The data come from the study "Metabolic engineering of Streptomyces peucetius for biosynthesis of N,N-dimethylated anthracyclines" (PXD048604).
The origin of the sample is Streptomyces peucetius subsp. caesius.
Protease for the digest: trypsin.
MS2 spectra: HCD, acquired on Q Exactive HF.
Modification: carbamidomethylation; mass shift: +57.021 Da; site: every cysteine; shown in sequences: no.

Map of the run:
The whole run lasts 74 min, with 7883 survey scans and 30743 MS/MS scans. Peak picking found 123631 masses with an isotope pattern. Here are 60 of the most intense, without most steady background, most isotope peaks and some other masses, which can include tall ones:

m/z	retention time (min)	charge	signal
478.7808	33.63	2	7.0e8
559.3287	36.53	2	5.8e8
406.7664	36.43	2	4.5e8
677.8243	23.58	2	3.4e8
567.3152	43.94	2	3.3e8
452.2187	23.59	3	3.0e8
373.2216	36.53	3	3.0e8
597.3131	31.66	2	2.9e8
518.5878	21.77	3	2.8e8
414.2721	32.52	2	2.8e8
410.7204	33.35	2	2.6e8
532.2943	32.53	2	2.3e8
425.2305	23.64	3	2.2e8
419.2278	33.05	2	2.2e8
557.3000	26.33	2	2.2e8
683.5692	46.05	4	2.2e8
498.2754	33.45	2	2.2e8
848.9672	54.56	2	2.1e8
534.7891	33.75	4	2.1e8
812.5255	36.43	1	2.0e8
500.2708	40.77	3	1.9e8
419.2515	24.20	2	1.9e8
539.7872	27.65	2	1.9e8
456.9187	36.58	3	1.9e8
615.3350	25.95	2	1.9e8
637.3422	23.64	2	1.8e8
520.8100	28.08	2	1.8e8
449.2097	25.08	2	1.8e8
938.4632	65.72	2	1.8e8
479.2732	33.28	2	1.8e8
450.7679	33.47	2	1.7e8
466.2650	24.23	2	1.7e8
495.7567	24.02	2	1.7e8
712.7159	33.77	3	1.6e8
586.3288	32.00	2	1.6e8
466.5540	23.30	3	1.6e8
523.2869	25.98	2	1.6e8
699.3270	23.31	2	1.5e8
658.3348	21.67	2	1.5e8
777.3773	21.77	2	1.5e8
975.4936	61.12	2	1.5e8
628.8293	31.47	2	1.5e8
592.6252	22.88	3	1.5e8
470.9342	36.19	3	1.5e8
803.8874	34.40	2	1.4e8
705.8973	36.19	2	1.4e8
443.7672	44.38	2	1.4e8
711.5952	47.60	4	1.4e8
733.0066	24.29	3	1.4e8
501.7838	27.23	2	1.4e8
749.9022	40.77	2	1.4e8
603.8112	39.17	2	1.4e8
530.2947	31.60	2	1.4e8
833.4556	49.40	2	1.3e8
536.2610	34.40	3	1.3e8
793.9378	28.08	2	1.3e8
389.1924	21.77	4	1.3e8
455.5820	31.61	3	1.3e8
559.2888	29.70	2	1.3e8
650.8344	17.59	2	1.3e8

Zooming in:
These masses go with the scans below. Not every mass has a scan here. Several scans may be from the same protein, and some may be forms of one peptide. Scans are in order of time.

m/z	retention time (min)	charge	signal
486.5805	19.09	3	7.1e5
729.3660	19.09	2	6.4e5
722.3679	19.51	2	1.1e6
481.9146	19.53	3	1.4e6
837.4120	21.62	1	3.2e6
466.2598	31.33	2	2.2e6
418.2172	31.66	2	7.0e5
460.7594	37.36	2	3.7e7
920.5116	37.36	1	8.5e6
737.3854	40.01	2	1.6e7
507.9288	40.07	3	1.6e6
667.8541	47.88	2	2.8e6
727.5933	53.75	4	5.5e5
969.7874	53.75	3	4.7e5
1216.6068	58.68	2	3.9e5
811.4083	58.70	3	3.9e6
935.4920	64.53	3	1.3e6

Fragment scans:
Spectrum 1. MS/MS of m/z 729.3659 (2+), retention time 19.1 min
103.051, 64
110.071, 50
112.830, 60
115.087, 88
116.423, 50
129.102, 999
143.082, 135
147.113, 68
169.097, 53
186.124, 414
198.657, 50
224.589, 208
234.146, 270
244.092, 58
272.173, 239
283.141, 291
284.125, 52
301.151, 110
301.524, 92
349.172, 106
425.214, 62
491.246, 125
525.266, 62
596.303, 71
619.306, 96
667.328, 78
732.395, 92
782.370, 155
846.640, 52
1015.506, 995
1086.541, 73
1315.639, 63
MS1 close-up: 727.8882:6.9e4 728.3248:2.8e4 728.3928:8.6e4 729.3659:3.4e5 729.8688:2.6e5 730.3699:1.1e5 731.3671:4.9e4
Best candidate: AADGKPADIQAADSK
Probability: 99%
Runners-up: n/a
From: Small secreted protein (OGH68_20175, A0ABY6I969)
Ion assignments: {"y1-H2O+": 129.102, "y10+": 1015.506, "y2+": 234.146, "b2+": 143.082, "y5+": 491.246, "internal-DGK": 301.151, "y3+": 349.172, "y6+": 619.306, "y7+": 732.395, "a2+": 115.087, "internal-PADIQA": 596.303, "y1+": 147.113, "b5-H2O+": 425.214, "internal-PADIQ": 525.266, "internal-ADG": 244.092, "internal-PAD": 284.125}

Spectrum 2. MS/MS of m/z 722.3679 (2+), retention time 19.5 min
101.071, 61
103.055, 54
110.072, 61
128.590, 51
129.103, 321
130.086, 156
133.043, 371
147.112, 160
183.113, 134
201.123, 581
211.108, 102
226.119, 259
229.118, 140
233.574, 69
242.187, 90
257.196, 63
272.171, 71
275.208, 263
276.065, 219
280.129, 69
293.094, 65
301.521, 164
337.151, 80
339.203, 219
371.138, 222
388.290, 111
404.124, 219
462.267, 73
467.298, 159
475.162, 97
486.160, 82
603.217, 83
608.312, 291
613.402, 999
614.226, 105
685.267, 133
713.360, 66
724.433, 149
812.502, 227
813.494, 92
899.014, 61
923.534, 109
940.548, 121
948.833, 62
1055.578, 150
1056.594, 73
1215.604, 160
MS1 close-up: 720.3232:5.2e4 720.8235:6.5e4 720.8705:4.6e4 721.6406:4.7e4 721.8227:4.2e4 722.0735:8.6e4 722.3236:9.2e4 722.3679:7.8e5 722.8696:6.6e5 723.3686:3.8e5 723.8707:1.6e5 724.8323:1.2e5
Best candidate: EVCDQAQPQIKK
Probability: 99%
Runners-up: n/a
From: Small secreted protein (OGH68_20175, A0ABY6I969)
Ion assignments: {"y5+": 613.402, "a2+": 201.123, "imm. C(cam)": 133.043, "y1-H2O+": 129.103, "y10++": 608.312, "y2+": 275.208, "internal-QP": 226.119, "y7+": 812.502, "b3-H2O+": 371.138, "internal-CD": 276.065, "internal-PQI": 339.203, "internal-CDQ": 404.124, "y1+": 147.112, "y10+": 1215.604, "internal-PQIK": 467.298, "y1-NH3+": 130.086, "y9+": 1055.578, "y6-NH3+": 724.433, "b2+": 229.118, "b6-H2O+": 685.267, "y8+": 940.548, "y3+": 388.290, "y8-NH3+": 923.534, "b5-H2O+": 614.226, "b2-H2O+": 211.108, "internal-CDQA": 475.162, "internal-IK": 242.187, "b4-H2O+": 486.160, "y8-NH3++": 462.267, "prec-H2O++": 713.360, "y2-H2O+": 257.196, "imm. Q": 101.071}

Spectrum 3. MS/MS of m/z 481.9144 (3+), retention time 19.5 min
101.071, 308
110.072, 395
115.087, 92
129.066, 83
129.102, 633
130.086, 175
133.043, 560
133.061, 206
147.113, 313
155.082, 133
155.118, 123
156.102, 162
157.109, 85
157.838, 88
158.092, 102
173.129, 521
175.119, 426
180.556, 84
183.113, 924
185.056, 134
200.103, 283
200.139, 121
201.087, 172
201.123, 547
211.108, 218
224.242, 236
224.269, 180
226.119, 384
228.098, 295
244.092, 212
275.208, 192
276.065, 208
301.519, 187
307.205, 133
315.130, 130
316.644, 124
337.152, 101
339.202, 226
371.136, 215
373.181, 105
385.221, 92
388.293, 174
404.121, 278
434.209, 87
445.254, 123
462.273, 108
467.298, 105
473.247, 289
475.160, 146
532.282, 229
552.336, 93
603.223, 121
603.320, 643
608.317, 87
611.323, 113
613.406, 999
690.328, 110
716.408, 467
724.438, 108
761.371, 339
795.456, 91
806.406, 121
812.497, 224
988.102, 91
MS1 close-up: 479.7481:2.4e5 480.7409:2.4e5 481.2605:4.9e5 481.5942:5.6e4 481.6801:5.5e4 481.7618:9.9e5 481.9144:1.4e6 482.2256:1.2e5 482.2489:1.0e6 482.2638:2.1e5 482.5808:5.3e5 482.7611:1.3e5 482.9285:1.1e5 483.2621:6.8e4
The same neutral mass as scan 2, in a different charge state and at about the same time. The peaks in common include scan 2's y1+, y2+, y3+, y5+, y7+ and y10++.
Best candidate: EVCDQAQPQIKK
Probability: 99%
Runners-up: n/a
From: Small secreted protein (OGH68_20175, A0ABY6I969)
Ion assignments: {"y5+": 613.406, "y1-H2O+": 129.102, "imm. C(cam)": 133.043, "a2+": 201.123, "y1+": 147.113, "imm. Q": 101.071, "internal-CDQ": 404.121, "internal-PQI": 339.202, "y7+": 812.497, "b2-H2O+": 211.108, "b3-H2O+": 371.136, "y2+": 275.208, "y1-NH3+": 130.086, "y3+": 388.293, "internal-CDQA": 475.160, "y5++": 307.205, "internal-DQA": 315.130, "y6-NH3+": 724.438, "y8-NH3++": 462.273, "internal-PQIK": 467.298, "y10++": 608.317}

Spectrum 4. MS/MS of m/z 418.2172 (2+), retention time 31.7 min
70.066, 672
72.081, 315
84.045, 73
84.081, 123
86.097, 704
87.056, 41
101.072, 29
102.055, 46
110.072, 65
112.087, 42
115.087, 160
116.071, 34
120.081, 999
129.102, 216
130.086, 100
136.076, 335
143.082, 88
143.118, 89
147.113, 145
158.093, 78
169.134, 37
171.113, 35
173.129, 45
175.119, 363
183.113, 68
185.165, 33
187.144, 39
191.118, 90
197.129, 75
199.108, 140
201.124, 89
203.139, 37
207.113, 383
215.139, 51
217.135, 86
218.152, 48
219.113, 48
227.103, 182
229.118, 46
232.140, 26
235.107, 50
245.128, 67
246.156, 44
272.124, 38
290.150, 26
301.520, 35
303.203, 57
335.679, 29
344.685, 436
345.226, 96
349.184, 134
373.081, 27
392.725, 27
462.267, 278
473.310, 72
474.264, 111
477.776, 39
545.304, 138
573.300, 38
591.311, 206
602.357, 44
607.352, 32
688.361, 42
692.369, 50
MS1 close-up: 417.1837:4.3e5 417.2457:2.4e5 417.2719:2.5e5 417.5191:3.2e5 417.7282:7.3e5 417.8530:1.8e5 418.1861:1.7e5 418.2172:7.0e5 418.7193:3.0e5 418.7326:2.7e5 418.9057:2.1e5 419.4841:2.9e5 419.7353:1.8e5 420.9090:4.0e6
Best candidate: FPEISSR
Probability: 90%
Runners-up: n/a
Ion assignments: {"imm. F": 120.081, "imm. L/I": 86.097, "imm. P": 70.066, "y6++": 344.685, "y1+": 175.119, "y4+": 462.267, "y5+": 591.311, "internal-PE": 227.103, "internal-PE-CO": 199.108, "y3+": 349.184, "internal-IS": 201.124, "a2+": 217.135, "y1-NH3+": 158.093, "imm. E-H2O": 84.045, "internal-IS-H2O": 183.113, "b2+": 245.128, "imm. E": 102.055, "internal-IS-CO": 173.129, "imm. R-NH3": 112.087, "y6+": 688.361, "y5-H2O+": 573.300, "y6-H2O++": 335.679}

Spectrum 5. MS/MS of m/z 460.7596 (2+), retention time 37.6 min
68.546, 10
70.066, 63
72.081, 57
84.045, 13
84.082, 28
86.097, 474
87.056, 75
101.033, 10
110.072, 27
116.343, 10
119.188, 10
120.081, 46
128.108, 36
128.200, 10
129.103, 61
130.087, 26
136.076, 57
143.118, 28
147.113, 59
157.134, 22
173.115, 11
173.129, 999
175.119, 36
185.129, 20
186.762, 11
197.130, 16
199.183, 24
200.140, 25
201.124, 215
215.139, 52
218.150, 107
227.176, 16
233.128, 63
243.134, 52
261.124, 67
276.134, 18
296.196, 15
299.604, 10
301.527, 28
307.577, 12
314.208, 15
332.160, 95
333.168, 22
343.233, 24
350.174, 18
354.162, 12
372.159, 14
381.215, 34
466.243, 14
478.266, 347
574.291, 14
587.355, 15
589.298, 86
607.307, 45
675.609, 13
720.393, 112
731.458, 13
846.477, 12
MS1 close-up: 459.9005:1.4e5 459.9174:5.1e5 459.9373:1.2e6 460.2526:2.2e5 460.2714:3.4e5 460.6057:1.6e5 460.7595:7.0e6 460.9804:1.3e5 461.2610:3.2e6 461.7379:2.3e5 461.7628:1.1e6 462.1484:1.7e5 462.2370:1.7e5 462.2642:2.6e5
Best candidate: SLLEPYAK
Probability: 99%
Runners-up: n/a
Ion assignments: {"a2+": 173.129, "imm. L/I": 86.097, "y4+": 478.266, "b2+": 201.124, "y6+": 720.393, "y2+": 218.150, "internal-PYA": 332.160, "y5-H2O+": 589.298, "internal-PY": 261.124, "internal-PY-CO": 233.128, "imm. P": 70.066, "y1-H2O+": 129.103, "y1+": 147.113, "imm. Y": 136.076, "internal-LE": 243.134, "internal-LE-CO": 215.139, "y5+": 607.307, "y3+": 381.215, "imm. K-NH3": 84.082, "y1-NH3+": 130.087, "y2-H2O+": 200.140, "internal-LL": 227.176, "b3+": 314.208, "b3-H2O+": 296.196, "imm. E-H2O": 84.045}

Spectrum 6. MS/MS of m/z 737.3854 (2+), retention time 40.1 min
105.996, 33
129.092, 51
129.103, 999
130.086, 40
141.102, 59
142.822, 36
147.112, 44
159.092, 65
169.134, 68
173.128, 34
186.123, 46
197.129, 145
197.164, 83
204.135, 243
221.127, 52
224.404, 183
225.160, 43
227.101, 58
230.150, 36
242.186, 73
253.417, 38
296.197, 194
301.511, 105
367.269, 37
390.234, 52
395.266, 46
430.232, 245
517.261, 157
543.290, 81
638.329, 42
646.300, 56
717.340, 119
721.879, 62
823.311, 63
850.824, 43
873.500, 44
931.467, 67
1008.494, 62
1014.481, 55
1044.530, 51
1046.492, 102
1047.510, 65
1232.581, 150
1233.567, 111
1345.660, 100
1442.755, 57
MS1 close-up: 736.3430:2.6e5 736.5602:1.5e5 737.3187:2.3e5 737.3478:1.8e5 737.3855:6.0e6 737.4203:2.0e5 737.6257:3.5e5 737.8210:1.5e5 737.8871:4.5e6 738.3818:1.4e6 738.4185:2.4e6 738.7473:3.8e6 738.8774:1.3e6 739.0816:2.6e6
Best candidate: KLWDTLAESPEGK
Probability: 99%
Runners-up: n/a
Ion assignments: {"y1-H2O+": 129.103, "y4+": 430.232, "y2+": 204.135, "y5+": 517.261, "y11+": 1232.581, "y7+": 717.340, "y10+": 1046.492, "y12+": 1345.660, "b4+": 543.290, "b2+": 242.186, "y9+": 931.467, "imm. W": 159.092, "y6+": 646.300, "b9+": 1044.530, "y2-H2O+": 186.123, "y1+": 147.112, "b2-NH3+": 225.160, "y1-NH3+": 130.086}

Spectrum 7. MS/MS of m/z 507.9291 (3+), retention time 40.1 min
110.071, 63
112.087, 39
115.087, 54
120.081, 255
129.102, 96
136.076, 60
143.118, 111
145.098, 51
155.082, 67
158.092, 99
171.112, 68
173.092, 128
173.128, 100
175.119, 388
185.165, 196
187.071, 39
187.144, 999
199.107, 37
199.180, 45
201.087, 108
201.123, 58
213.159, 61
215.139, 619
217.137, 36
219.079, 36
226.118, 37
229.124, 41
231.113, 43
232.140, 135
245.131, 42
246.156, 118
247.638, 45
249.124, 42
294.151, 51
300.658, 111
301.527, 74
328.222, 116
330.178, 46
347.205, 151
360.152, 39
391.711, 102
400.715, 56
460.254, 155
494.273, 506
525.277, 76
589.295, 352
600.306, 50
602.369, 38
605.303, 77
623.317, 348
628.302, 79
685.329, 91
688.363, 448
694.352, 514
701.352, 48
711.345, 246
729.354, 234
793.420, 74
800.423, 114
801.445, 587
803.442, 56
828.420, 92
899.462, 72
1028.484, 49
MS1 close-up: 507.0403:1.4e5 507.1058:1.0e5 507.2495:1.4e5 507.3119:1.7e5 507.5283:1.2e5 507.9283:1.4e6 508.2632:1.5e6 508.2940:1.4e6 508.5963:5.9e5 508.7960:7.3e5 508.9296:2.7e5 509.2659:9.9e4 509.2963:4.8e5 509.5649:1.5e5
Best candidate: ADDRGLTVAEFTAR
Probability: 99%
Runners-up: n/a
Ion assignments: {"y6+": 694.352, "y4+": 494.273, "y1+": 175.119, "y5+": 623.317, "imm. F": 120.081, "b7-H2O+": 711.345, "b7+": 729.354, "y3+": 347.205, "y2+": 246.156, "a8+": 800.423, "y1-NH3+": 158.092, "b8+": 828.420, "b6+": 628.302, "y5-H2O+": 605.303, "y7+": 793.420, "b9+": 899.462, "a6+": 600.306, "y3-NH3+": 330.178, "y4++": 247.638, "imm. R-NH3": 112.087, "b2+": 187.071}
Further peaks fit a co-eluting peptide: TLLVEVEGR, charge 2, m/z 508.29; its peaks: b2+ 215.139, y2+ 232.140, b3+ 328.222, y4+ 460.254, y5+ 589.295, y6+ 688.363, y7+ 801.445

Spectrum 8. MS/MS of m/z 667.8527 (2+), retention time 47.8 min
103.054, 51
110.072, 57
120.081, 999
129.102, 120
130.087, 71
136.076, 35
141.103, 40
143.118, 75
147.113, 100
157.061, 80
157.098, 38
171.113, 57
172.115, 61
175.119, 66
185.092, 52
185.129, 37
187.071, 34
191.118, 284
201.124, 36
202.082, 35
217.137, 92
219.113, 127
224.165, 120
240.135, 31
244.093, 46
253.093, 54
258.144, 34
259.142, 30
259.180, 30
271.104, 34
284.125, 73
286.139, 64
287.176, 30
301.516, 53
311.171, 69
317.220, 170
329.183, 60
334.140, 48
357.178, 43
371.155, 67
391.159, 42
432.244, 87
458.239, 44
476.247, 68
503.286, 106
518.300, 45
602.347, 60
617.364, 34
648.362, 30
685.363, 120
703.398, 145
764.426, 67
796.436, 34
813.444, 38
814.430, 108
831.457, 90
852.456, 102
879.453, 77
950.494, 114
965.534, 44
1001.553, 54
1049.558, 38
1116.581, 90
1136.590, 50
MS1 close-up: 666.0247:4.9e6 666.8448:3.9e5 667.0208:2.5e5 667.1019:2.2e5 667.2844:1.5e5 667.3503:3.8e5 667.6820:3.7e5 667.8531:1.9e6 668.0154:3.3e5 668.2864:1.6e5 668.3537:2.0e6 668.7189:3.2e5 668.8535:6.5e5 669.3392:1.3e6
Best candidate: FADGLQTVADGLK
Probability: 99%
Runners-up: n/a
From: Small secreted protein (OGH68_20175, A0ABY6I969)
Ion assignments: {"imm. F": 120.081, "a2+": 191.118, "y3+": 317.220, "y7+": 703.398, "b2+": 219.113, "y1-H2O+": 129.102, "y8-NH3+": 814.430, "y5+": 503.286, "y1+": 147.113, "y11+": 1116.581, "y8+": 831.457, "y4+": 432.244, "internal-GL-CO": 143.118, "y1-NH3+": 130.087, "internal-QTV-H2O": 311.171, "internal-DGL": 286.139, "y6+": 602.347, "internal-QTV": 329.183, "internal-GL": 171.113, "y10+": 1001.553, "b3+": 334.140, "internal-ADG": 244.093, "internal-ADGL": 357.178, "b4+": 391.159, "y8-H2O+": 813.444, "internal-TV": 201.124, "internal-AD": 187.071}

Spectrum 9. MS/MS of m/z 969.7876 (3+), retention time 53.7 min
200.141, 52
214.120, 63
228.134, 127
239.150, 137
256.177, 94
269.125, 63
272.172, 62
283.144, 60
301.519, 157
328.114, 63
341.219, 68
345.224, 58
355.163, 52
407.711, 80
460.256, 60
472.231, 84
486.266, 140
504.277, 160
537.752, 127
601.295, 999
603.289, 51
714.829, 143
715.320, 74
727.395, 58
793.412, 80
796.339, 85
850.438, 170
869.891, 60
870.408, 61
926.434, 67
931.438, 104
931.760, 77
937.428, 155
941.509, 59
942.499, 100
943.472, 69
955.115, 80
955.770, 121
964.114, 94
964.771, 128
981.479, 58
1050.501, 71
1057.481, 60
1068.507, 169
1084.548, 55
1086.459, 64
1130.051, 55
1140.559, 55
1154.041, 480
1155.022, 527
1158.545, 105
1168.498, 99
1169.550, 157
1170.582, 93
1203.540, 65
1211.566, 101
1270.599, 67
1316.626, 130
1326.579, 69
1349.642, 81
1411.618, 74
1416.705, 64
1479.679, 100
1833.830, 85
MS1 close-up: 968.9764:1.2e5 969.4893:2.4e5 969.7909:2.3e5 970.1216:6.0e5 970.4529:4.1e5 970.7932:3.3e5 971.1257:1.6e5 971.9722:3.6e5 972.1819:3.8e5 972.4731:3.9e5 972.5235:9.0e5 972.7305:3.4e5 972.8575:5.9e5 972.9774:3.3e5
Best candidate: VRTEDGREMPAGEYFTSMGGYLTSRP
Probability: 99%
Runners-up: n/a
Ion assignments: {"b5+": 601.295, "y21++": 1154.041, "y8+": 850.438, "y10+": 1068.507, "y11+": 1169.550, "b13++": 714.829, "b4+": 486.266, "b2-NH3+": 239.150, "y12+": 1316.626, "b9++": 537.752, "y22++": 1211.566, "y13+": 1479.679, "b2+": 256.177, "prec-NH3+++": 964.114, "y17+": 1833.830, "b8++": 472.231, "y7+": 793.412, "b7++": 407.711, "b13-NH3+": 1411.618, "y10-H2O+": 1050.501, "y24++": 1326.579, "b8+": 943.472, "b8-NH3+": 926.434, "b20++": 1086.459, "y2+": 272.172, "b15++": 869.891, "y4+": 460.256, "b9-NH3+": 1057.481, "y9+": 981.479}

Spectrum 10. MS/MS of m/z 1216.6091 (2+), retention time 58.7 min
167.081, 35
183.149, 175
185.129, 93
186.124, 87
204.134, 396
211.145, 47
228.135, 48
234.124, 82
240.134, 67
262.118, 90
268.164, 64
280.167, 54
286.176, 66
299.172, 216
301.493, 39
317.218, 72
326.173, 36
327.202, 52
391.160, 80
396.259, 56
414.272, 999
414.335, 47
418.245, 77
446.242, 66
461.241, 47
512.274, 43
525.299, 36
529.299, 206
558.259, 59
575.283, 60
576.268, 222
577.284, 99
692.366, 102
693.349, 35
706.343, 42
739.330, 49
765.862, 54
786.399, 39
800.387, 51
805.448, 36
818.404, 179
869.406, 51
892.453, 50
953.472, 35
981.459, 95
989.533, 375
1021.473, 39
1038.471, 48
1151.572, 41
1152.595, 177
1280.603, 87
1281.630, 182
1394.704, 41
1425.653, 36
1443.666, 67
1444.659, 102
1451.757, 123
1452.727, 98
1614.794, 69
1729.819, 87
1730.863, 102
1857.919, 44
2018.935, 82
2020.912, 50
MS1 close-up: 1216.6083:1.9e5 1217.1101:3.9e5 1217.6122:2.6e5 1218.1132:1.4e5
Best candidate: ALNFEKDYGIEYPSLYDPIGK
Probability: 70%
Runners-up: AINFEKDYGIEYPSLYDPIGK - 25%
The sequence fits with Ile and with Leu.
From: TlpA family protein disulfide reductase (OGH68_21000, A0ABY6ICW1)
Ion assignments, assuming the first: {"y4+": 414.272, "y2+": 204.134, "y9+": 989.533, "internal-PSLYD": 576.268, "b3+": 299.172, "y5+": 529.299, "y11+": 1281.630, "b7+": 818.404, "y10+": 1152.595, "internal-PI-CO": 183.149, "y13+": 1451.757, "b12+ iso1": 1444.659, "y6+": 692.366, "b8+": 981.459, "b2+": 185.129, "internal-NF": 262.118, "y15+": 1729.819, "y2-H2O+": 186.124, "b11+": 1280.603, "internal-NF-CO": 234.124, "b17+": 2018.935, "internal-NFE": 391.160, "a4+": 418.245, "y3+": 317.218, "y14+": 1614.794, "b12+": 1443.666, "b4+": 446.242, "internal-PIG": 268.164, "b5+": 575.283, "b5-NH3+": 558.259, "y4-H2O+": 396.259, "b7-H2O+": 800.387, "internal-LN": 228.135, "b9+": 1038.471, "internal-PI": 211.145, "internal-YPSL": 461.241, "y16+": 1857.919, "y5-NH3+": 512.274, "b10+": 1151.572, "y12+": 1394.704, "b9-NH3+": 1021.473, "internal-DPI": 326.173, "b12-H2O+": 1425.653, "y7+": 805.448, "a8+": 953.472}

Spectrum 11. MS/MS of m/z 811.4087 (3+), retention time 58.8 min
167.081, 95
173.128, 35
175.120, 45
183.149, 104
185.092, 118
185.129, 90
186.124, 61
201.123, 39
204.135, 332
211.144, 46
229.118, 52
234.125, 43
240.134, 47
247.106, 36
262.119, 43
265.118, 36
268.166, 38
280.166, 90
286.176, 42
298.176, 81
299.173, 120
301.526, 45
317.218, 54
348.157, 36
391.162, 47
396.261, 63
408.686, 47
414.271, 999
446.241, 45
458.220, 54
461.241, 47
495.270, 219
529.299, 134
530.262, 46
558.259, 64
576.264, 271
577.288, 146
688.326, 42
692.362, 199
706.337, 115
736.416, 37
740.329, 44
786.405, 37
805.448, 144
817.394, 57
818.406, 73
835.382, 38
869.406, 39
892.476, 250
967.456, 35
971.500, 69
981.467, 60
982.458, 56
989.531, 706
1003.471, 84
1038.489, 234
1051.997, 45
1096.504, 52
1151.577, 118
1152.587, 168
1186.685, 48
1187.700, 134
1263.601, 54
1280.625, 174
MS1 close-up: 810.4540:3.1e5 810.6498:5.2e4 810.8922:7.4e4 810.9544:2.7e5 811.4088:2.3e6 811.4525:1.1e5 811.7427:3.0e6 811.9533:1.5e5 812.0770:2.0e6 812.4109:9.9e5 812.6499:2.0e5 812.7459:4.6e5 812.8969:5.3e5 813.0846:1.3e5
Best candidate: ALNFEKDYGIEYPSLYDPIGK
Probability: 70%
Runners-up: AINFEKDYGIEYPSLYDPIGK - 25%
The sequence fits with Ile and with Leu.
From: TlpA family protein disulfide reductase (OGH68_21000, A0ABY6ICW1)
Ion assignments, assuming the first: {"y4+": 414.271, "y9+": 989.531, "y2+": 204.135, "internal-PSLYD": 576.264, "y8+": 892.476, "b9+": 1038.489, "y9++": 495.270, "y6+": 692.362, "b11+": 1280.625, "y10+": 1152.587, "y7+": 805.448, "y5+": 529.299, "b3+": 299.173, "b10+": 1151.577, "internal-PS": 185.092, "internal-PI-CO": 183.149, "internal-PS-H2O": 167.081, "b2+": 185.129, "internal-PSL-H2O": 280.166, "internal-PSL": 298.176, "b7+": 818.406, "b5-NH3+": 558.259, "y4-H2O+": 396.261, "y2-H2O+": 186.124, "b8+": 981.467, "y3+": 317.218, "b11-NH3+": 1263.601, "internal-NFE": 391.162, "internal-YPSL": 461.241, "internal-PI": 211.144, "b4+": 446.241, "internal-NF-CO": 234.125, "internal-NF": 262.119, "internal-SL": 201.123, "internal-PIG": 268.166, "internal-YPS": 348.157, "internal-SL-CO": 173.128}

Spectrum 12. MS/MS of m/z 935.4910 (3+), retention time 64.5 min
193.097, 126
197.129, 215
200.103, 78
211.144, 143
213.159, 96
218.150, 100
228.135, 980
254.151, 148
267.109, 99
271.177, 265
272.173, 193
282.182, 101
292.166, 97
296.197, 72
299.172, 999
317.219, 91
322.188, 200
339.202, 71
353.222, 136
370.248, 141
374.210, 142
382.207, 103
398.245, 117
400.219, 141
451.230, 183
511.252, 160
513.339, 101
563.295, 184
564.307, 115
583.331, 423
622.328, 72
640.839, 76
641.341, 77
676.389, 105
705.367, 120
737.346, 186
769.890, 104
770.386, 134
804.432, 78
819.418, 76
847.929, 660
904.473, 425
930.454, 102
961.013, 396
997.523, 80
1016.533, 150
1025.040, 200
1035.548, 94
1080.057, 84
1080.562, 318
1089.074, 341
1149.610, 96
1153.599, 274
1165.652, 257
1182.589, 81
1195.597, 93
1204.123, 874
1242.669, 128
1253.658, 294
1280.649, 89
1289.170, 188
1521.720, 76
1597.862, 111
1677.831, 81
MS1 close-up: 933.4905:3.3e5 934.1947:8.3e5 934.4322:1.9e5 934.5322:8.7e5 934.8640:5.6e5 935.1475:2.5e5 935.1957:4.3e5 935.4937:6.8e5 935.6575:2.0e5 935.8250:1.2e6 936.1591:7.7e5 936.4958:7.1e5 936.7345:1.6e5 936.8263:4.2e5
Best candidate: GAVAVTEQQLLGVEEDLGYRLPGAYR
Probability: 99%
Runners-up: n/a
Ion assignments: {"b4+": 299.172, "b3+": 228.135, "y21++": 1204.123, "y15++": 847.929, "y16++": 904.473, "y10++": 583.331, "y17++": 961.013, "y19++": 1089.074, "y19-NH3++": 1080.562, "y22++": 1253.658, "y20++": 1153.599, "a4+": 271.177, "y10+": 1165.652, "y18++": 1025.040, "y23++": 1289.170, "y5+": 563.295, "y18-NH3++": 1016.533, "internal-LP": 211.144, "a5+": 370.248, "y13++ iso1": 770.386, "y12++": 705.367, "b5+": 398.245, "y6+": 676.389, "y13++": 769.890, "b12-H2O+": 1149.610, "y9-NH3+": 1035.548, "y21-NH3++": 1195.597, "y19-H2O++": 1080.057, "y15-NH3+": 1677.831, "b10+": 997.523, "y11++ iso1": 641.341, "y11++": 640.839, "y14++": 819.418, "y13-NH3+": 1521.720, "internal-LPGA": 339.202}

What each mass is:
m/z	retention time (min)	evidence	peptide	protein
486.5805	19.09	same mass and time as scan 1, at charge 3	AADGKPADIQAADSK	Small secreted protein (A0ABY6I969)
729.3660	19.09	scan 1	AADGKPADIQAADSK	Small secreted protein (A0ABY6I969)
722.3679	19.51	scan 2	EVCDQAQPQIKK	Small secreted protein (A0ABY6I969)
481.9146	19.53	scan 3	EVCDQAQPQIKK	Small secreted protein (A0ABY6I969)
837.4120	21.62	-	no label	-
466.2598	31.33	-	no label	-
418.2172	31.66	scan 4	FPEISSR	-
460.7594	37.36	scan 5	SLLEPYAK	-
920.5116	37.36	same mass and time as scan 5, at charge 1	SLLEPYAK	-
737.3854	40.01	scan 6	KLWDTLAESPEGK	-
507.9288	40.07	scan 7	ADDRGLTVAEFTAR	-
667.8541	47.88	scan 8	FADGLQTVADGLK	Small secreted protein (A0ABY6I969)
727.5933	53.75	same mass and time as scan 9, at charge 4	VRTEDGREMPAGEYFTSMGGYLTSRP	-
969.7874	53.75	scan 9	VRTEDGREMPAGEYFTSMGGYLTSRP	-
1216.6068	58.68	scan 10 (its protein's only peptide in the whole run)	ALNFEKDYGIEYPSLYDPIGK (I or L uncertain)	TlpA family protein disulfide reductase (A0ABY6ICW1) (rests on one peptide)
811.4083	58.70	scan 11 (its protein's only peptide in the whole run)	ALNFEKDYGIEYPSLYDPIGK (I or L uncertain)	TlpA family protein disulfide reductase (A0ABY6ICW1) (rests on one peptide)
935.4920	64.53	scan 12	GAVAVTEQQLLGVEEDLGYRLPGAYR	-

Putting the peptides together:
- Scans 1, 2, 3 and 8: 3 peptides of Small secreted protein (OGH68_20175, A0ABY6I969). These scans cover residues 36-47, 59-73 and 136-148 of its 195 residues.